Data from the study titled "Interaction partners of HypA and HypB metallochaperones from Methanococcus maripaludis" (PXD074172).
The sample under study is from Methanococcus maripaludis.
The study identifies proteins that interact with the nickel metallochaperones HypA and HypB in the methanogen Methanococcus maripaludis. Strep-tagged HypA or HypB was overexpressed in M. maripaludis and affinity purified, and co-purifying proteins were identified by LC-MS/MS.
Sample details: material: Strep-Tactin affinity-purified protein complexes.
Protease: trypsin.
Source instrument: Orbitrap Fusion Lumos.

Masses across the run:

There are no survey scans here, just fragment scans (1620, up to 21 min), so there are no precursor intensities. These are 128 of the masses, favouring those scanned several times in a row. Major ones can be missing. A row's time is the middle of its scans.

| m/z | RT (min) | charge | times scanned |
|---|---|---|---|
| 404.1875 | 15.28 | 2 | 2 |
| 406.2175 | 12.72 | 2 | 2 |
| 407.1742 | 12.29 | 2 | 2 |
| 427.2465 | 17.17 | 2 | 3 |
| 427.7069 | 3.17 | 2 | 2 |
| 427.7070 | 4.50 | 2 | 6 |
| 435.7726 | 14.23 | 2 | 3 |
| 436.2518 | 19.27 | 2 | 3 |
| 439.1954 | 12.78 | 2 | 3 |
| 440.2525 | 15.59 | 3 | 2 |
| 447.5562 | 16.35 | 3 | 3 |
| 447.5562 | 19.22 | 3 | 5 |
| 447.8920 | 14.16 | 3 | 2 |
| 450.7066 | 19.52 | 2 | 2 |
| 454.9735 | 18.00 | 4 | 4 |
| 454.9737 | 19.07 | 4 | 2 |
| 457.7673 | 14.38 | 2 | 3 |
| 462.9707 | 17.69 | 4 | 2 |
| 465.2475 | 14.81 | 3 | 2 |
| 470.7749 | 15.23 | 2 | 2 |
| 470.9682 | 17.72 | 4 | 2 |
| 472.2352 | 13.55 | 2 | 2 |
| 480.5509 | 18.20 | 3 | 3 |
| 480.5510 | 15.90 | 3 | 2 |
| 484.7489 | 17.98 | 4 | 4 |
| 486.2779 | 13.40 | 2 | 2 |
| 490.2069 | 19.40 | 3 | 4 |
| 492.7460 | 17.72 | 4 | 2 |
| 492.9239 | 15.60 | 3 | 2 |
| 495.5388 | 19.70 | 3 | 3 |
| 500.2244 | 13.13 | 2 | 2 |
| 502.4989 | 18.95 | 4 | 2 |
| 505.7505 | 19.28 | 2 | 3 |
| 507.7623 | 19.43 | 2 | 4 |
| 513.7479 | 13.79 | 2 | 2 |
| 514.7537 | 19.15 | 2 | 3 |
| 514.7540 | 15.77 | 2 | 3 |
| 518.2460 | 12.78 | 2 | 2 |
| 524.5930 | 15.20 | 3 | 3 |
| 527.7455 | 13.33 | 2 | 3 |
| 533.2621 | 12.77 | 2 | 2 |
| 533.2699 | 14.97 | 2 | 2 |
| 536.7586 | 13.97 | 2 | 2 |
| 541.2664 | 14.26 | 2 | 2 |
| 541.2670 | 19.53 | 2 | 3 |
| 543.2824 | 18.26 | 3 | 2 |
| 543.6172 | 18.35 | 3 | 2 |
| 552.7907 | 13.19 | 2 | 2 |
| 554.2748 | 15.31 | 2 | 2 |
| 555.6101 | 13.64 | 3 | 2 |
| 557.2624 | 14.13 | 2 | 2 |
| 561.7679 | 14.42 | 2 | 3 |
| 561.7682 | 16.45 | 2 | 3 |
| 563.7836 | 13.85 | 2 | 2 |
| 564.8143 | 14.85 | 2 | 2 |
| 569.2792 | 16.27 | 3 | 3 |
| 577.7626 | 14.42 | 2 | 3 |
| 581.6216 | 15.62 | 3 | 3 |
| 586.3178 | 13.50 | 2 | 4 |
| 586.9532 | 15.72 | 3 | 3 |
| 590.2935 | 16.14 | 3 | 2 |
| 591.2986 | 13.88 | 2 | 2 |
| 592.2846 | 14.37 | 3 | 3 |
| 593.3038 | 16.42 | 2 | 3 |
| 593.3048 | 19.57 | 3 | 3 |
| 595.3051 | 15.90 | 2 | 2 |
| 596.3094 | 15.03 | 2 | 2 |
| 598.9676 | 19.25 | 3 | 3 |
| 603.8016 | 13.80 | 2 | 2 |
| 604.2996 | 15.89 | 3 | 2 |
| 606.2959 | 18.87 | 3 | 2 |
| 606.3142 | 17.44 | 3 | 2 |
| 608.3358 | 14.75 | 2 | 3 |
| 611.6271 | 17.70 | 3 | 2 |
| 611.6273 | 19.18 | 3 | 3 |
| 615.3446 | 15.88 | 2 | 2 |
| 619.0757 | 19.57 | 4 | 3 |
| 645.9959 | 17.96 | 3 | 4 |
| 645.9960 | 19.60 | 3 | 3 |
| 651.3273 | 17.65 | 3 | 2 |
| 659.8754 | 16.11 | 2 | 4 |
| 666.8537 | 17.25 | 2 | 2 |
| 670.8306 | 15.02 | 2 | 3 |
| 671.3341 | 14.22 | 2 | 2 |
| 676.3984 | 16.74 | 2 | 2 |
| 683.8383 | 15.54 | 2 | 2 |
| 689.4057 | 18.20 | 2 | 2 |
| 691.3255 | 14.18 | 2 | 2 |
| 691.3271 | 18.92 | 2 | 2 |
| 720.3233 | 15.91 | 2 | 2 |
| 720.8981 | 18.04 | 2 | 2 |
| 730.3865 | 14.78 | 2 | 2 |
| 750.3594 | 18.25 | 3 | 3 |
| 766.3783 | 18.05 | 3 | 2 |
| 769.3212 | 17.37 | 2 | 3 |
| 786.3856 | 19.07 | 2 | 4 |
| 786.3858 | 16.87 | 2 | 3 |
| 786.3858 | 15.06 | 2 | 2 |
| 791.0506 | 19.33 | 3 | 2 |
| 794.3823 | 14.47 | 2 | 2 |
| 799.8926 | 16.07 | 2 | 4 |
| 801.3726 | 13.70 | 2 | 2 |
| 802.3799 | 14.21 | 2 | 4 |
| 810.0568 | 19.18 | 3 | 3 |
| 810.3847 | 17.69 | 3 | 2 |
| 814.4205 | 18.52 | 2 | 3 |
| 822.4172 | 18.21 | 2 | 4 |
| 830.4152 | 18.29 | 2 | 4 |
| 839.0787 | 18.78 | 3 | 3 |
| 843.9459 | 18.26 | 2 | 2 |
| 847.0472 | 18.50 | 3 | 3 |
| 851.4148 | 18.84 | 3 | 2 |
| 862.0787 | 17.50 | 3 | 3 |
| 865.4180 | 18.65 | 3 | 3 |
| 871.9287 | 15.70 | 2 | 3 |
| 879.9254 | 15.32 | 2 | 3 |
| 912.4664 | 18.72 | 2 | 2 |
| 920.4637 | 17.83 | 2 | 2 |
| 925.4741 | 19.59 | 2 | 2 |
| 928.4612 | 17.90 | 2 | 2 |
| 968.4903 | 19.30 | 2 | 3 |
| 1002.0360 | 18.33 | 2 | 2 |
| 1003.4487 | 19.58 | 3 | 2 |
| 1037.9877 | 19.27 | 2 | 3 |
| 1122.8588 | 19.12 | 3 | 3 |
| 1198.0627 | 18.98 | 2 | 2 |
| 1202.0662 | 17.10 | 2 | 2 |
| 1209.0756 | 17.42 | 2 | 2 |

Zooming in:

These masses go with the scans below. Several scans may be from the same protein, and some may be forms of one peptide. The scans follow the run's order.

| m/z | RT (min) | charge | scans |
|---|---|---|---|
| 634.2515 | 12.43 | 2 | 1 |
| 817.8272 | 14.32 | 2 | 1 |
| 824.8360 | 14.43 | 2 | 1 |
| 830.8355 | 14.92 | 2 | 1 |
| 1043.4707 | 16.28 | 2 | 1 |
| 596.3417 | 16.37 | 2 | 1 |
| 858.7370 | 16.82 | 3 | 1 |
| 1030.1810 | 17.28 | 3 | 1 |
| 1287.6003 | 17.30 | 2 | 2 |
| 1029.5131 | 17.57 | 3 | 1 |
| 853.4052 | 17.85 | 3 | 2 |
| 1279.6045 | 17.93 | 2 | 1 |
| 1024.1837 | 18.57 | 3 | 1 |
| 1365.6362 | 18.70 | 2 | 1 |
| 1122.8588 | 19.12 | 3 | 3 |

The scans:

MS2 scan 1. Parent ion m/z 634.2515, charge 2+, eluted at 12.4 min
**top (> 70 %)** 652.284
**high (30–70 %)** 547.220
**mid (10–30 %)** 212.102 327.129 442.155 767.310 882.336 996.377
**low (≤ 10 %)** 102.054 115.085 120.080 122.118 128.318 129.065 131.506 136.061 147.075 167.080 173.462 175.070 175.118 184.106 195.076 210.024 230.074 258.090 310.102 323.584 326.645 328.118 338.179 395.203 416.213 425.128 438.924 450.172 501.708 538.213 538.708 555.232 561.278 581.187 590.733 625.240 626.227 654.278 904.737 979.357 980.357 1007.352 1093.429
What each peak is: 652.284 [y(5)+]; 547.220 [y(9)++]; 996.377 [y(8)+]; 882.336 [y(7)+]; 442.155 [internal PNDD]; 212.102 [internal PN]; 767.310 [y(6)+]; 327.129 [internal PND]; 395.203 [y(3)+]; 1093.429 [y(9)+]; 175.118 [y(1)+]; 538.708 [y(9)-NH3++]; 147.075 [a(2)+]; 175.070 [b(2)+]; 555.232 [y(4)+]; 184.106 [internal PN-CO]; 326.645 [y(5)++]; 980.357 [y(8)-NH3+ iso1]; 979.357 [y(8)-NH3+]; 590.733 [y(10)++]; 258.090 [internal PC(cam)]; 625.240 [p-H2O++]; 338.179 [y(2)+]; 230.074 [internal ND]
Suggested sequence: SSPNDDPC(cam)GYR
Reliability: very high
Runners-up: none close
From: Uncharacterized solute-binding protein MMP1652 (MMP1652, P61618) (or a close relative)

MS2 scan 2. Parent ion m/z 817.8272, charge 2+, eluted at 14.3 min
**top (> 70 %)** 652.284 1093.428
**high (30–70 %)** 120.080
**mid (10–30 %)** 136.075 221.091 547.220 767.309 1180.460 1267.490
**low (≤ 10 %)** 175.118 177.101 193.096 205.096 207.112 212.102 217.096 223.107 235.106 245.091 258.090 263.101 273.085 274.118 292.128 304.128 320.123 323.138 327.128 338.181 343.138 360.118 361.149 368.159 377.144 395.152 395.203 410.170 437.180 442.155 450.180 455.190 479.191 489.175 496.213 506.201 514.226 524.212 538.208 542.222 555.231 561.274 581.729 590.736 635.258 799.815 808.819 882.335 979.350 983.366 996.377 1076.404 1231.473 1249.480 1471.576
Compared with scan 1, this peptide measures about 367.15 Da heavier. The peaks in common include scan 1's y(4)+, y(5)+, y(6)+, y(7)+, y(8)+, y(9)+, y(9)++ and y(10)++. Shifted by that mass: scan 1's b(2)+ to 542.222 (b(5)+ here).
What each peak is: 652.284 [y(5)+]; 1093.428 [y(9)+]; 120.080 [immonium F]; 1180.460 [y(10)+]; 1267.490 [y(11)+]; 221.091 [b(2)+]; 547.220 [y(9)++]; 767.309 [y(6)+]; 136.075 [immonium Y]; 996.377 [y(8)+]; 882.335 [y(7)+]; 442.155 [internal PNDD]; 368.159 [b(3)+]; 175.118 [y(1)+]; 635.258 [y(5)-NH3+]; 177.101 [internal GF-CO]; 395.203 [y(3)+]; 235.106 [internal FS]; 1076.404 [y(9)-NH3+]; 292.128 [internal GFS]; 590.736 [y(10)++]; 437.180 [b(4)-H2O+]; 524.212 [b(5)-H2O+]; 274.118 [internal GFS-H2O]; 193.096 [a(2)+]; 217.096 [internal FS-H2O]; 514.226 [a(5)+]; 327.128 [internal PND]; 455.190 [b(4)+]; 205.096 [internal GF]; 542.222 [b(5)+]; 555.231 [y(4)+]; 1471.576 [y(13)+]; 258.090 [internal PC(cam)]; 207.112 [internal FS-CO]; 212.102 [internal PN]; 983.366 [b(9)+]; 338.181 [y(2)+]; 581.729 [y(10)-H2O++]; 979.350 [y(8)-NH3+]; 808.819 [p-H2O++]; 538.208 [y(4)-NH3+]; 1249.480 [y(11)-H2O+]
Suggested sequence: YGFSSPNDDPC(cam)GYR
Reliability: very high
Runners-up: none close
From: Uncharacterized solute-binding protein MMP1652 (MMP1652, P61618) (or a close relative)

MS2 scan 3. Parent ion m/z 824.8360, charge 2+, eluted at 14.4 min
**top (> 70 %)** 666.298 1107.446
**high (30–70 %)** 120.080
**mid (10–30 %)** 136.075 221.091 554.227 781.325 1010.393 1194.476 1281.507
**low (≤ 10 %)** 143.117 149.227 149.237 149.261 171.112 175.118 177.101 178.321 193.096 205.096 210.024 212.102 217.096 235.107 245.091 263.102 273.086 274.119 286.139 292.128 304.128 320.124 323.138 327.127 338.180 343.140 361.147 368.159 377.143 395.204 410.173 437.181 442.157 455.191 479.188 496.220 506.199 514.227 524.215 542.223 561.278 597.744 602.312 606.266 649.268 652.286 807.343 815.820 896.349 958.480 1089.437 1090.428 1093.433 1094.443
Compared with scan 2, the neutral mass is about 14.02 Da heavier. Shared peaks include scan 2's b(2)+, b(3)+, b(4)+, b(5)+, y(1)+, y(2)+ and y(3)+. Moved by the same mass: scan 2's y(5)+ to 666.298, y(6)+ to 781.325, y(7)+ to 896.349, y(8)+ to 1010.393, y(9)+ to 1107.446.
What each peak is: 666.298 [y(5)+]; 1107.446 [y(9)+]; 120.080 [immonium F]; 1194.476 [y(10)+]; 1281.507 [y(11)+]; 221.091 [b(2)+]; 136.075 [immonium Y]; 554.227 [y(9)++]; 781.325 [y(6)+]; 1010.393 [y(8)+]; 442.157 [internal PNDD]; 896.349 [y(7)+]; 177.101 [internal GF-CO]; 175.118 [y(1)+]; 368.159 [b(3)+]; 395.204 [y(3)+]; 597.744 [y(10)++]; 649.268 [y(5)-NH3+]; 437.181 [b(4)-H2O+]; 524.215 [b(5)-H2O+]; 1090.428 [y(9)-NH3+]; 193.096 [a(2)+]; 235.107 [internal FS]; 274.119 [internal GFS-H2O]; 292.128 [internal GFS]; 205.096 [internal GF]; 217.096 [internal FS-H2O]; 212.102 [internal PN]; 455.191 [b(4)+]; 514.227 [a(5)+]; 327.127 [internal PND]; 1089.437 [y(9)-H2O+]; 338.180 [y(2)+]; 542.223 [b(5)+]
Suggested sequence: YGFSSPNDDPC(pam)GYR
Reliability: moderate
Runners-up: none close
From: Uncharacterized solute-binding protein MMP1652 (MMP1652, P61618) (or a close relative), if the peptide is right

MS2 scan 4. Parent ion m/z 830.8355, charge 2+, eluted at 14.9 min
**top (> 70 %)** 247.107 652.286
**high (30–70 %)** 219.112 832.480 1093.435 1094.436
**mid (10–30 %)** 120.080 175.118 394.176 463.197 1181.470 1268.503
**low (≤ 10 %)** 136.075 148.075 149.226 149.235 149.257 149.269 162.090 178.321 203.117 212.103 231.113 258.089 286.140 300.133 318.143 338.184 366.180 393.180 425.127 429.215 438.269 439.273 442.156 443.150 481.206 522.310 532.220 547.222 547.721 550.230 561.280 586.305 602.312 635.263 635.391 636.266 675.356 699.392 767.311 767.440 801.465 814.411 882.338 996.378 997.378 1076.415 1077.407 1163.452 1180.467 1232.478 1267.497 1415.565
Against scan 2, this peptide measures about 26.02 Da heavier. Shared peaks include scan 2's y(5)+, y(6)+, y(7)+, y(8)+, y(9)+, y(9)++, y(10)+ and y(11)+. Shifted by that mass: that scan's b(2)+ to 247.107, b(3)+ to 394.176, b(4)+ to 481.206.
What each peak is: 247.107 [b(2)+]; 652.286 [y(5)+]; 219.112 [a(2)+]; 1093.435 [y(9)+]; 394.176 [b(3)+]; 463.197 [b(4)-H2O+]; 175.118 [y(1)+]; 120.080 [immonium F]; 767.311 [y(6)+]; 442.156 [internal PNDD]; 481.206 [b(4)+]; 1180.467 [y(10)+]; 547.222 [y(9)++]; 338.184 [y(2)+]; 162.090 [a(1)+]; 635.263 [y(5)-NH3+]; 366.180 [a(3)+]; 1267.497 [y(11)+]; 882.338 [y(7)+]; 550.230 [b(5)-H2O+]; 996.378 [y(8)+]; 136.075 [immonium Y]; 212.103 [internal PN]; 1076.415 [y(9)-NH3+]; 258.089 [internal PC(cam)]
Suggested sequence: (+26)-YGFSSPNDDPC(cam)GYR
Reliability: high
Runners-up: none close
From: Uncharacterized solute-binding protein MMP1652 (MMP1652, P61618) (or a close relative)

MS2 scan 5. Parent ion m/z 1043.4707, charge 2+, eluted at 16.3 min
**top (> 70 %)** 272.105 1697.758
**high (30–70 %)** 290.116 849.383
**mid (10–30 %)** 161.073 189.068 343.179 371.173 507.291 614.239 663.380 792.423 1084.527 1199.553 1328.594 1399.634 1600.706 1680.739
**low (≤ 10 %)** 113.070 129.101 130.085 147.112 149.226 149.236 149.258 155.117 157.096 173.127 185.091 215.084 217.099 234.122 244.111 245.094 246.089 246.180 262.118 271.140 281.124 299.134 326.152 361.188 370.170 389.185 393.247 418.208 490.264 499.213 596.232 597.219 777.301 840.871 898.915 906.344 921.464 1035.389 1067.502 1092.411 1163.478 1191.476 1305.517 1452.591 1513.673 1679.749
What each peak is: 1697.758 [y(15)+]; 272.105 [b(3)-H2O+]; 290.116 [b(3)+]; 849.383 [y(15)++]; 371.173 [b(4)-H2O+]; 1199.553 [y(10)+]; 1084.527 [y(9)+]; 1328.594 [y(11)+]; 507.291 [y(4)+]; 663.380 [y(6)+]; 189.068 [b(2)+]; 161.073 [a(2)+]; 792.423 [y(7)+]; 1399.634 [y(12)+]; 614.239 [internal PSNAED]; 1600.706 [y(14)+]; 1680.739 [y(15)-NH3+]; 921.464 [y(8)+]; 299.134 [internal PSN]; 370.170 [internal PSNA]; 361.188 [a(4)+]; 499.213 [internal PSNAE]; 1513.673 [y(13)+]; 1679.749 [y(15)-H2O+]; 393.247 [y(3)+]; 840.871 [y(15)-NH3++]; 281.124 [internal PSN-H2O]; 246.180 [y(2)+]; 262.118 [a(3)+]; 147.112 [y(1)+]; 185.091 [internal PS]; 157.096 [internal GV]; 898.915 [y(16)++]; 389.185 [b(4)+]; 129.101 [y(1)-H2O+]; 418.208 [internal GVNF]; 271.140 [internal GVN]; 490.264 [y(4)-NH3+]; 130.085 [y(1)-NH3+]; 1067.502 [y(9)-NH3+]
Suggested sequence: GMTVPSNAEDYEEGVNFVK
Reliability: very high
Runners-up: none close
From: Uncharacterized solute-binding protein MMP1652 (MMP1652, P61618)

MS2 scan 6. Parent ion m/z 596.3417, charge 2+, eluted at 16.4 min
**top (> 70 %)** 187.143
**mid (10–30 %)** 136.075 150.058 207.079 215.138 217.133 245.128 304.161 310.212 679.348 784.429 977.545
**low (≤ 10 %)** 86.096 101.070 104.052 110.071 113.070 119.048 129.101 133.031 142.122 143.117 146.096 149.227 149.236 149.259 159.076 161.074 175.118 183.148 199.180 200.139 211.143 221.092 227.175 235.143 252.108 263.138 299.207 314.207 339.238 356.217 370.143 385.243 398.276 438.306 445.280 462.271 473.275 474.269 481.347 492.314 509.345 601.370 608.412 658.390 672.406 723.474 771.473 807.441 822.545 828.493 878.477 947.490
What each peak is: 187.143 [a(2)+]; 215.138 [b(2)+]; 136.075 [immonium Y]; 977.545 [y(9)+]; 207.079 [y(2)+]; 150.058 [y(1)+]; 310.212 [internal PIV]; 679.348 [y(6)+]; 211.143 [internal PI]; 878.477 [y(8)+]; 314.207 [b(3)+]; 370.143 [y(3)+]; 822.545 [b(8)+]; 183.148 [internal PI-CO]; 221.092 [internal YG]; 473.275 [internal PIVY]; 200.139 [internal AK]; 438.306 [internal KPIV]; 807.441 [y(7)+]; 86.096 [immonium L/I]; 385.243 [b(4)+]; 299.207 [internal VAK]; 339.238 [internal KPI]; 235.143 [internal VY-CO]; 104.052 [immonium M]; 723.474 [b(7)+]; 263.138 [internal VY]
Suggested sequence: TIVAKPIVYGM
Reliability: very high
Runners-up: none close
From: Uncharacterized solute-binding protein MMP1652 (MMP1652, P61618)

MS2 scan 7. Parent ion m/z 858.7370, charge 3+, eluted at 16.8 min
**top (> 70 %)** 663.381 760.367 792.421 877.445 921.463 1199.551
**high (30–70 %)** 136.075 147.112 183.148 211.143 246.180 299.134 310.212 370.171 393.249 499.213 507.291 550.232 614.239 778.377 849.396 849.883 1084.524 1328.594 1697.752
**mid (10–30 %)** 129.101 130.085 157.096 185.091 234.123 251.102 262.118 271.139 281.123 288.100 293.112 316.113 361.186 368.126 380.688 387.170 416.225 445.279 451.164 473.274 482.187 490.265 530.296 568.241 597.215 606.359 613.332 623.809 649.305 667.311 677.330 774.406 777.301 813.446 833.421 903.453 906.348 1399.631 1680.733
Against scan 5, this peptide measures about 488.26 Da heavier. The peaks in common include scan 5's y(6)+, y(7)+, y(8)+, y(9)+, y(10)+, y(11)+, y(12)+ and y(15)+. Shifted by that mass: scan 5's b(2)+ to 677.330 (b(6)+ here), b(3)+ to 778.377 (b(7)+ here), b(4)+ to 877.445 (b(8)+ here).
What each peak is: 877.445 [b(8)+]; 1199.551 [y(10)+]; 760.367 [b(7)-H2O+]; 663.381 [y(6)+]; 792.421 [y(7)+]; 921.463 [y(8)+]; 507.291 [y(4)+]; 614.239 [internal PSNAED]; 1084.524 [y(9)+]; 183.148 [a(2)+]; 211.143 [b(2)+]; 310.212 [b(3)+]; 370.171 [internal PSNA]; 136.075 [immonium Y]; 1328.594 [y(11)+]; 778.377 [b(7)+]; 299.134 [internal PSN]; 1697.752 [y(15)+]; 246.180 [y(2)+]; 393.249 [y(3)+]; 499.213 [internal PSNAE]; 147.112 [y(1)+]; 677.330 [b(6)+]; 281.123 [internal PSN-H2O]; 473.274 [b(4)+]; 530.296 [b(5)+]; 271.139 [internal GVN]; 606.359 [y(5)+]; 361.186 [internal VNF]; 130.085 [y(1)-NH3+]; 613.332 [b(6)-CH4SO+]; 1399.631 [y(12)+]; 368.126 [internal YGM(ox)]; 903.453 [y(8)-H2O+]; 293.112 [internal YE]; 490.265 [y(4)-NH3+]; 262.118 [internal NF]; 813.446 [b(8)-CH4SO+]; 129.101 [y(1)-H2O+]; 316.113 [internal AED]; 1680.733 [y(15)-NH3+]; 185.091 [internal PS]; 774.406 [y(7)-H2O+]; 234.123 [internal NF-CO]; 157.096 [internal GV]; 445.279 [a(4)+]
Suggested sequence: PIVYGM(ox)TVPSNAEDYEEGVNFVK
Reliability: very high
Runners-up: none close
From: Uncharacterized solute-binding protein MMP1652 (MMP1652, P61618)

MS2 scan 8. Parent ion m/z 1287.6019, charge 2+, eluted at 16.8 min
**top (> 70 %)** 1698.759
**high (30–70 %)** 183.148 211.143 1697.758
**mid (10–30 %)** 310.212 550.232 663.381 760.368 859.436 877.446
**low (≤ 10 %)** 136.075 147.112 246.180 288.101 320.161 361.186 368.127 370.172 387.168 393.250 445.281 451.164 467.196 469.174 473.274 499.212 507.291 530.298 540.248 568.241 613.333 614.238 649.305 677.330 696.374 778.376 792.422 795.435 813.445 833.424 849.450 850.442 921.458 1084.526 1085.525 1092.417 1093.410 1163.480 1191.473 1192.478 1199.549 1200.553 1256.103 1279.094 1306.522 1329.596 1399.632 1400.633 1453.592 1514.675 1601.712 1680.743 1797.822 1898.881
The same neutral mass as scan 7, in a different charge state and at about the same time. The peaks in common include that scan's y(4)+, y(6)+, y(7)+, y(8)+, y(9)+, y(10)+, y(12)+ and y(15)+.
What each peak is: 1697.758 [y(15)+]; 211.143 [b(2)+]; 183.148 [a(2)+]; 310.212 [b(3)+]; 877.446 [b(8)+]; 760.368 [b(7)-H2O+]; 859.436 [b(8)-H2O+]; 663.381 [y(6)+]; 507.291 [y(4)+]; 473.274 [b(4)+]; 792.422 [y(7)+]; 1085.525 [y(9)+ iso1]; 1084.526 [y(9)+]; 778.376 [b(7)+]; 613.333 [b(6)-CH4SO+]; 1680.743 [y(15)-NH3+]; 614.238 [internal PSNAED]; 393.250 [y(3)+]; 445.281 [a(4)+]; 368.127 [internal YGM(ox)]; 1400.633 [y(12)+ iso1]; 849.450 [a(8)+]; 1200.553 [y(10)+ iso1]; 677.330 [b(6)+]; 530.298 [b(5)+]; 467.196 [internal VYGM(ox)]; 1199.549 [y(10)+]; 320.161 [internal VYG]; 246.180 [y(2)+]; 921.458 [y(8)+]; 1399.632 [y(12)+]; 813.445 [b(8)-CH4SO+]; 1279.094 [p-NH3++]; 136.075 [immonium Y]; 469.174 [internal YGM(ox)T]; 370.172 [internal PSNA]; 361.186 [internal VNF]; 499.212 [internal PSNAE]; 147.112 [y(1)+]
Suggested sequence: PIVYGM(ox)TVPSNAEDYEEGVNFVK
Reliability: very high
Runners-up: none close
From: Uncharacterized solute-binding protein MMP1652 (MMP1652, P61618)

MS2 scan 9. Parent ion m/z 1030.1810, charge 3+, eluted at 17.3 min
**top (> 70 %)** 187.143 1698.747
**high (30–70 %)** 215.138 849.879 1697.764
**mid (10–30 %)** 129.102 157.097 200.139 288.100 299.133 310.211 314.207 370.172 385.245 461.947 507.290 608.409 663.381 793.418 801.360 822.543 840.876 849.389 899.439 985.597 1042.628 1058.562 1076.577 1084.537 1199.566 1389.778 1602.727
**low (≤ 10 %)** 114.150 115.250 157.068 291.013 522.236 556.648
What each peak is: 187.143 [a(2)+]; 215.138 [b(2)+]; 1697.764 [y(15)+]; 822.543 [b(8)+]; 1084.537 [y(9)+]; 310.211 [internal PIV]; 314.207 [b(3)+]; 385.245 [b(4)+]; 200.139 [internal AK]; 1389.778 [b(13)+]; 1042.628 [b(10)+]; 129.102 [y(1)-H2O+]; 840.876 [y(15)-NH3++]; 663.381 [y(6)+]; 1199.566 [y(10)+]; 985.597 [b(9)+]; 849.389 [y(15)++]; 370.172 [internal PSNA]; 299.133 [internal PSN]; 507.290 [y(4)+]; 157.097 [internal GV]
Suggested sequence: TIVAKPIVYGM(ox)TVPSNAEDYEEGVNFVK with an M+2 precursor
Reliability: low
Runners-up: TIVAKPIVYGM(ox)TVPSN(deam)AEDYEEGVNFVK with an M+1 precursor (very low)
The 1 Da shift has two readings: isotope or deamidation.
From: Uncharacterized solute-binding protein MMP1652 (MMP1652, P61618)

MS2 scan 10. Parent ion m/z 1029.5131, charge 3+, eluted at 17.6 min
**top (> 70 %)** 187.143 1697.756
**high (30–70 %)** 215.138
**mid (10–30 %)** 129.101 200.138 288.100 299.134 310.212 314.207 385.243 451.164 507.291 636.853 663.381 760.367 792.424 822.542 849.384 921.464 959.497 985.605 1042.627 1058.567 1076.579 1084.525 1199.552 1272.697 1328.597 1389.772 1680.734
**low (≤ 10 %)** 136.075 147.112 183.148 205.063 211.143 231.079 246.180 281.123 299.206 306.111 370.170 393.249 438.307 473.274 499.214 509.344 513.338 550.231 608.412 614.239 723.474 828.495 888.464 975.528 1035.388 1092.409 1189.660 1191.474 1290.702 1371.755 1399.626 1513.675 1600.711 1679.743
Compared with scan 8, the neutral mass is about 512.33 Da heavier. The peaks in common include that scan's y(4)+, y(6)+, y(7)+, y(8)+, y(9)+, y(10)+, y(12)+ and y(15)+. Shifted by that mass: scan 8's b(2)+ to 723.474 (b(7)+ here), b(3)+ to 822.542 (b(8)+ here), b(4)+ to 985.605 (b(9)+ here), b(5)+ to 1042.627 (b(10)+ here), b(6)+ to 1189.660 (b(11)+ here).
What each peak is: 1697.756 [y(15)+]; 187.143 [a(2)+]; 215.138 [b(2)+]; 849.384 [y(15)++]; 314.207 [b(3)+]; 822.542 [b(8)+]; 663.381 [y(6)+]; 985.605 [b(9)+]; 288.100 [internal GM(ox)T-H2O]; 1389.772 [b(13)+]; 1199.552 [y(10)+]; 1084.525 [y(9)+]; 507.291 [y(4)+]; 1328.597 [y(11)+]; 792.424 [y(7)+]; 1042.627 [b(10)+]; 129.101 [y(1)-H2O+]; 385.243 [b(4)+]; 1680.734 [y(15)-NH3+]; 310.212 [internal PIV]; 636.853 [b(12)-H2O++]; 921.464 [y(8)+]; 200.138 [internal AK]; 299.134 [internal PSN]; 1272.697 [b(12)-H2O+]; 614.239 [internal PSNAED]; 499.214 [internal PSNAE]; 1399.626 [y(12)+]; 370.170 [internal PSNA]; 723.474 [b(7)+]; 393.249 [y(3)+]; 1290.702 [b(12)+]; 1679.743 [y(15)-H2O+]; 1600.711 [y(14)+]; 136.075 [immonium Y]; 513.338 [b(5)+]; 246.180 [y(2)+]; 473.274 [internal PIVY]; 281.123 [internal PSN-H2O]; 438.307 [internal KPIV]; 211.143 [internal PI]; 1189.660 [b(11)+]; 1513.675 [y(13)+]; 1371.755 [b(13)-H2O+]; 147.112 [y(1)+]; 205.063 [internal GM(ox)]; 306.111 [internal GM(ox)T]; 183.148 [internal PI-CO]; 299.206 [internal VAK]
Suggested sequence: TIVAKPIVYGM(ox)TVPSNAEDYEEGVNFVK
Reliability: very high
Runners-up: none close
From: Uncharacterized solute-binding protein MMP1652 (MMP1652, P61618)

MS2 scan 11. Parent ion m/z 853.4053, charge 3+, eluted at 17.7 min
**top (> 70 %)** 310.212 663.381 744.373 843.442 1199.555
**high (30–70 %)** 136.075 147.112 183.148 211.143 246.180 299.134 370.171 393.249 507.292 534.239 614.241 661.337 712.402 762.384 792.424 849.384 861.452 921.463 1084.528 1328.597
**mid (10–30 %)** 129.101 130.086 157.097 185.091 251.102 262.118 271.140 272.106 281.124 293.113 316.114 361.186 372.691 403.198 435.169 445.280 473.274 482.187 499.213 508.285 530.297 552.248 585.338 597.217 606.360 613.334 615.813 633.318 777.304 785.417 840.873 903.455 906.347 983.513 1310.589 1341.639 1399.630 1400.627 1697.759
Against scan 7, this peptide measures about 16.00 Da lighter. Recurring here: that scan's y(6)+, y(7)+, y(8)+, y(9)+, y(10)+, y(11)+, y(12)+ and y(15)+. Moved by the same mass: scan 7's b(6)+ to 661.337, b(7)+ to 762.384, b(8)+ to 861.452.
What each peak is: 744.373 [b(7)-H2O+]; 843.442 [b(8)-H2O+]; 1199.555 [y(10)+]; 310.212 [b(3)+]; 663.381 [y(6)+]; 211.143 [b(2)+]; 921.463 [y(8)+]; 792.424 [y(7)+]; 183.148 [a(2)+]; 507.292 [y(4)+]; 614.241 [internal PSNAED]; 849.384 [y(15)++]; 762.384 [b(7)+]; 1084.528 [y(9)+]; 136.075 [immonium Y]; 1328.597 [y(11)+]; 299.134 [internal PSN]; 861.452 [b(8)+]; 393.249 [y(3)+]; 370.171 [internal PSNA]; 661.337 [b(6)+]; 246.180 [y(2)+]; 147.112 [y(1)+]; 281.124 [internal PSN-H2O]; 499.213 [internal PSNAE]; 473.274 [b(4)+]; 530.297 [b(5)+]; 1341.639 [b(13)-H2O+]; 271.140 [internal GVN]; 316.114 [internal AED]; 130.086 [y(1)-NH3+]; 1400.627 [y(12)+ iso1]; 1399.630 [y(12)+]; 1697.759 [y(15)+]; 361.186 [internal VNF]; 903.455 [y(8)-H2O+]; 262.118 [internal NF]; 129.101 [y(1)-H2O+]; 606.360 [y(5)+]; 840.873 [y(15)-NH3++]; 185.091 [internal PS]; 445.280 [a(4)+]; 1310.589 [y(11)-H2O+]; 293.113 [internal YE]; 157.097 [internal GV]
Suggested sequence: PIVYGMTVPSNAEDYEEGVNFVK
Reliability: very high
Runners-up: none close
From: Uncharacterized solute-binding protein MMP1652 (MMP1652, P61618)

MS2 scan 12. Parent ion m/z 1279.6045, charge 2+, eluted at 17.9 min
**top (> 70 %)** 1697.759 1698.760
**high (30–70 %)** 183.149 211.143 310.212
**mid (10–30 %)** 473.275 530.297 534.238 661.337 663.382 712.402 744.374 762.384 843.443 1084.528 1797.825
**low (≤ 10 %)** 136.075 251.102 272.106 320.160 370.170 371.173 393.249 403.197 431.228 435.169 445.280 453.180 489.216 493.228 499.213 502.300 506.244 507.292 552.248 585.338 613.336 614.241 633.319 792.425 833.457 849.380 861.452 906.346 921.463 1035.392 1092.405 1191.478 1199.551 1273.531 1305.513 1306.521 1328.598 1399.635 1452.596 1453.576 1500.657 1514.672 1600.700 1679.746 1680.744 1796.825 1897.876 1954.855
The same neutral mass as scan 11, in a different charge state and at about the same time. Shared peaks include scan 11's y(7)+, y(8)+, y(9)+, y(10)+, y(11)+, y(12)+, y(15)+ and y(15)++.
What each peak is: 1698.760 [y(15)+ iso1]; 1697.759 [y(15)+]; 211.143 [b(2)+]; 310.212 [b(3)+]; 183.149 [a(2)+]; 744.374 [b(7)-H2O+]; 843.443 [b(8)-H2O+]; 762.384 [b(7)+]; 661.337 [b(6)+]; 1084.528 [y(9)+]; 663.382 [y(6)+]; 530.297 [b(5)+]; 473.275 [b(4)+]; 1797.825 [y(16)+ iso1]; 861.452 [b(8)+]; 507.292 [y(4)+]; 1680.744 [y(15)-NH3+]; 792.425 [y(7)+]; 614.241 [internal PSNAED]; 1897.876 [y(17)+]; 1796.825 [y(16)+]; 1399.635 [y(12)+]; 445.280 [a(4)+]; 921.463 [y(8)+]; 393.249 [y(3)+]; 1199.551 [y(10)+]; 320.160 [internal VYG]; 502.300 [a(5)+]; 1328.598 [y(11)+]; 499.213 [internal PSNAE]; 1600.700 [y(14)+]; 370.170 [internal PSNA]; 833.457 [a(8)+]; 849.380 [y(15)++]; 136.075 [immonium Y]; 1679.746 [y(15)-H2O+]; 453.180 [internal YGMT]
Suggested sequence: PIVYGMTVPSNAEDYEEGVNFVK
Reliability: very high
Runners-up: none close
From: Uncharacterized solute-binding protein MMP1652 (MMP1652, P61618)

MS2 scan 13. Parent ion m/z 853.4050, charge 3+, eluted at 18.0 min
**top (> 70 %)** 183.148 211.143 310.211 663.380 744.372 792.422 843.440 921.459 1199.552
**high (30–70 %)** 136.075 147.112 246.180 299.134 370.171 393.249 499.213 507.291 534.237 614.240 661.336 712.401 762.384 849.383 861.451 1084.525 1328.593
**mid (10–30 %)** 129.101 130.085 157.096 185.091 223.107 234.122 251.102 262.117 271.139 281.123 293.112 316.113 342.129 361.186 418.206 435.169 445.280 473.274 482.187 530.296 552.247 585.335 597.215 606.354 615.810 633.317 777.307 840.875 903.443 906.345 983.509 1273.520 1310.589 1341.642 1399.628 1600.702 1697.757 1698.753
The same precursor as scan 11 and at about the same time. Recurring here: scan 11's y(7)+, y(8)+, y(9)+, y(10)+, y(11)+, y(12)+, y(15)+ and y(15)++.
What each peak is: 744.372 [b(7)-H2O+]; 843.440 [b(8)-H2O+]; 1199.552 [y(10)+]; 663.380 [y(6)+]; 792.422 [y(7)+]; 211.143 [b(2)+]; 310.211 [b(3)+]; 183.148 [a(2)+]; 921.459 [y(8)+]; 507.291 [y(4)+]; 1084.525 [y(9)+]; 614.240 [internal PSNAED]; 136.075 [immonium Y]; 861.451 [b(8)+]; 1328.593 [y(11)+]; 299.134 [internal PSN]; 762.384 [b(7)+]; 849.383 [y(15)++]; 393.249 [y(3)+]; 370.171 [internal PSNA]; 661.336 [b(6)+]; 147.112 [y(1)+]; 246.180 [y(2)+]; 499.213 [internal PSNAE]; 530.296 [b(5)+]; 281.123 [internal PSN-H2O]; 473.274 [b(4)+]; 316.113 [internal AED]; 1698.753 [y(15)+ iso1]; 361.186 [internal VNF]; 1697.757 [y(15)+]; 271.139 [internal GVN]; 130.085 [y(1)-NH3+]; 840.875 [y(15)-NH3++]; 293.112 [internal YE]; 606.354 [y(5)+]; 1341.642 [b(13)-H2O+]; 185.091 [internal PS]; 1399.628 [y(12)+]; 234.122 [internal NF-CO]; 129.101 [y(1)-H2O+]; 157.096 [internal GV]; 1600.702 [y(14)+]; 262.117 [internal NF]; 445.280 [a(4)+]; 1310.589 [y(11)-H2O+]; 418.206 [internal GVNF]
Suggested sequence: PIVYGMTVPSNAEDYEEGVNFVK
Reliability: very high
Runners-up: none close
From: Uncharacterized solute-binding protein MMP1652 (MMP1652, P61618)

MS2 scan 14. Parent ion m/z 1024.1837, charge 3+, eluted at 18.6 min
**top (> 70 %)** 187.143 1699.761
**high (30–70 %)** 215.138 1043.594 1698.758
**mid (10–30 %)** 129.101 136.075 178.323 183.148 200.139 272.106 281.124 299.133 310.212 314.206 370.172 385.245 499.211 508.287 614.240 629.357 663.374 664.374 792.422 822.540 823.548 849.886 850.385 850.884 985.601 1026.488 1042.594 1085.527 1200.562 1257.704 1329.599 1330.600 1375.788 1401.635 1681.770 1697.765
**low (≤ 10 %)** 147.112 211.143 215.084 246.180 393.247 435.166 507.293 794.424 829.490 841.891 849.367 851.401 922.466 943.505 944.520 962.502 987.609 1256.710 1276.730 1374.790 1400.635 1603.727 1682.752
Compared with scan 10, this peptide measures about 15.99 Da lighter. Shared peaks include that scan's b(9)+, y(1)+, y(2)+, y(3)+, y(4)+, y(6)+, y(7)+ and y(15)+.
What each peak is: 187.143 [a(2)+]; 215.138 [b(2)+]; 1697.765 [y(15)+]; 314.206 [b(3)+]; 1257.704 [b(12)-NH3+]; 136.075 [immonium Y]; 310.212 [internal PIV]; 299.133 [internal PSN]; 129.101 [y(1)-H2O+]; 370.172 [internal PSNA]; 614.240 [internal PSNAED]; 985.601 [b(9)+]; 823.548 [b(8)+ iso1]; 385.245 [b(4)+]; 663.374 [y(6)+]; 822.540 [b(8)+]; 792.422 [y(7)+]; 499.211 [internal PSNAE]; 281.124 [internal PSN-H2O]; 1256.710 [b(12)-H2O+]; 147.112 [y(1)+]; 393.247 [y(3)+]; 246.180 [y(2)+]; 507.293 [y(4)+]
Suggested sequence: TIVAKPIVYGMTVPSNAEDYEEGVNFVK
Reliability: high
Runners-up: none close
From: Uncharacterized solute-binding protein MMP1652 (MMP1652, P61618)

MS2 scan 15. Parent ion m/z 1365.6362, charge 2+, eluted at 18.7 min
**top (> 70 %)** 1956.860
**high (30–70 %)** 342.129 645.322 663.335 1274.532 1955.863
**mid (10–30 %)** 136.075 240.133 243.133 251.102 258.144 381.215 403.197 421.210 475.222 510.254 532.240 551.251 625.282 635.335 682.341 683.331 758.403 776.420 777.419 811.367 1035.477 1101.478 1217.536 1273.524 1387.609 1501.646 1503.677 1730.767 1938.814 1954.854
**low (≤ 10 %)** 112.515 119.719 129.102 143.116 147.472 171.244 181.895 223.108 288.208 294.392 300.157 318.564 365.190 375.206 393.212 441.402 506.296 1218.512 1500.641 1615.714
What each peak is: 663.335 [b(6)+]; 645.322 [b(6)-H2O+]; 342.129 [internal PED]; 403.197 [b(4)-H2O+]; 1273.524 [y(11)+]; 1101.478 [y(9)+]; 776.420 [b(7)+]; 136.075 [immonium Y]; 381.215 [y(3)+]; 758.403 [b(7)-H2O+]; 510.254 [y(4)+]; 240.133 [b(3)-H2O+]; 682.341 [internal PEDINL]; 1954.854 [y(17)+]; 258.144 [b(3)+]; 635.335 [a(6)+]; 625.282 [y(5)+]; 421.210 [b(4)+]; 393.212 [a(4)+]; 1500.641 [y(13)+]; 143.116 [a(2)+]; 129.102 [y(1)-H2O+]
Suggested sequence: GLSYIELPEDINLGDYQNADEYAK
Reliability: high
Runners-up: none close
From: Uncharacterized solute-binding protein MMP1652 (MMP1652, P61618)

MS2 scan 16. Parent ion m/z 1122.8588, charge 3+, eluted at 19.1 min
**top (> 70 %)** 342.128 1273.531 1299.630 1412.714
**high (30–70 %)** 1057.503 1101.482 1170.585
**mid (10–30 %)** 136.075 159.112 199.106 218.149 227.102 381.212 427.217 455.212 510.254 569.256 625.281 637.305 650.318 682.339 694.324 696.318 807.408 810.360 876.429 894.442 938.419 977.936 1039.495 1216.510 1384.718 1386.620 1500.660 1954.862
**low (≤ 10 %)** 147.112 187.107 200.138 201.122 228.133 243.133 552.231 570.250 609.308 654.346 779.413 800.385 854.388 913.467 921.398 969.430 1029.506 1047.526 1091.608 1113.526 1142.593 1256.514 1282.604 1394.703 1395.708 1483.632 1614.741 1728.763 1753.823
Relative to scan 15, this peptide measures about 636.30 Da heavier. The peaks in common include scan 15's y(3)+, y(4)+, y(5)+, y(9)+, y(11)+, y(13)+ and y(17)+. Moved by the same mass: scan 15's b(3)+ to 894.442 (b(9)+ here), b(4)+ to 1057.503 (b(10)+ here), b(6)+ to 1299.630 (b(12)+ here), b(7)+ to 1412.714 (b(13)+ here).
What each peak is: 1412.714 [b(13)+]; 1273.531 [y(11)+]; 342.128 [internal PED]; 1299.630 [b(12)+]; 1170.585 [b(11)+]; 1057.503 [b(10)+]; 1101.482 [y(9)+]; 569.256 [internal PEDIN]; 455.212 [internal LPED]; 807.408 [b(8)+]; 810.360 [y(7)+]; 1039.495 [b(10)-H2O+]; 1386.620 [y(12)+]; 1500.660 [y(13)+]; 682.339 [internal PEDINL]; 227.102 [internal PE]; 977.936 [y(17)++]; 696.318 [y(6)+]; 381.212 [y(3)+]; 1216.510 [y(10)+]; 625.281 [y(5)+]; 637.305 [b(6)+]; 1954.862 [y(17)+]; 894.442 [b(9)+]; 510.254 [y(4)+]; 218.149 [y(2)+]; 876.429 [b(9)-H2O+]; 136.075 [immonium Y]; 694.324 [b(7)+]; 159.112 [a(2)+]; 650.318 [b(12)++]; 938.419 [y(8)+]; 199.106 [internal PE-CO]; 1384.718 [a(13)+]; 921.398 [y(8)-NH3+]; 779.413 [a(8)+]; 228.133 [internal IN]; 1029.506 [a(10)+]; 1753.823 [b(16)+]; 200.138 [y(2)-H2O+]; 1395.708 [b(13)-H2O+ iso1]; 1256.514 [y(11)-NH3+]; 1282.604 [b(12)-NH3+]; 243.133 [internal IE]; 147.112 [y(1)+]; 1394.703 [b(13)-H2O+]; 609.308 [a(6)+]; 187.107 [b(2)+]; 201.122 [y(2)-NH3+]; 1483.632 [y(13)-NH3+]; 1047.526 [b(19)++]; 1728.763 [y(15)+]; 1142.593 [a(11)+]
Suggested sequence: SVANQHGLSYIELPEDINLGDYQNADEYAK
Reliability: very high
Runners-up: none close
From: Uncharacterized solute-binding protein MMP1652 (MMP1652, P61618)

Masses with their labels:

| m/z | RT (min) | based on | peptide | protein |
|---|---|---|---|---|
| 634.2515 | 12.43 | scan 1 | SSPNDDPC(cam)GYR | MMP1652 (or a close relative) |
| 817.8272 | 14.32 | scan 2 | YGFSSPNDDPC(cam)GYR | MMP1652 (or a close relative) |
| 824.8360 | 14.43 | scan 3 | YGFSSPNDDPC(pam)GYR (uncertain) | MMP1652 (or a close relative), if the peptide is right |
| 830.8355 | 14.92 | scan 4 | (+26)-YGFSSPNDDPC(cam)GYR | MMP1652 (or a close relative) |
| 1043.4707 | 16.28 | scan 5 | GMTVPSNAEDYEEGVNFVK | MMP1652 |
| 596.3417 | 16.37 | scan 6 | TIVAKPIVYGM | MMP1652 |
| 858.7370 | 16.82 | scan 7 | PIVYGM(ox)TVPSNAEDYEEGVNFVK | MMP1652 |
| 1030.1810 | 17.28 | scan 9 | TIVAKPIVYGM(ox)TVPSNAEDYEEGVNFVK with an M+2 precursor (uncertain) | MMP1652 |
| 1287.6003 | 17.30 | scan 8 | PIVYGM(ox)TVPSNAEDYEEGVNFVK | MMP1652 |
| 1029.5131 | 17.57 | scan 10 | TIVAKPIVYGM(ox)TVPSNAEDYEEGVNFVK | MMP1652 |
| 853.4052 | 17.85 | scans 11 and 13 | PIVYGMTVPSNAEDYEEGVNFVK | MMP1652 |
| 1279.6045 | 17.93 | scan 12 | PIVYGMTVPSNAEDYEEGVNFVK | MMP1652 |
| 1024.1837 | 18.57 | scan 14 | TIVAKPIVYGMTVPSNAEDYEEGVNFVK | MMP1652 |
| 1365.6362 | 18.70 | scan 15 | GLSYIELPEDINLGDYQNADEYAK | MMP1652 |
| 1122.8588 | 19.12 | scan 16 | SVANQHGLSYIELPEDINLGDYQNADEYAK | MMP1652 |

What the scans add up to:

- Scans 1, 2, 4, 5, 6, 7, 8, 9, 10, 11, 12, 13, 14, 15 and 16: 8 peptides of Uncharacterized solute-binding protein MMP1652 (MMP1652, P61618). These scans cover residues 136-149, 228-257 and 268-295 of its 332 residues. 2 of the peptides could also come from a close relative. Scan 3 may belong here too.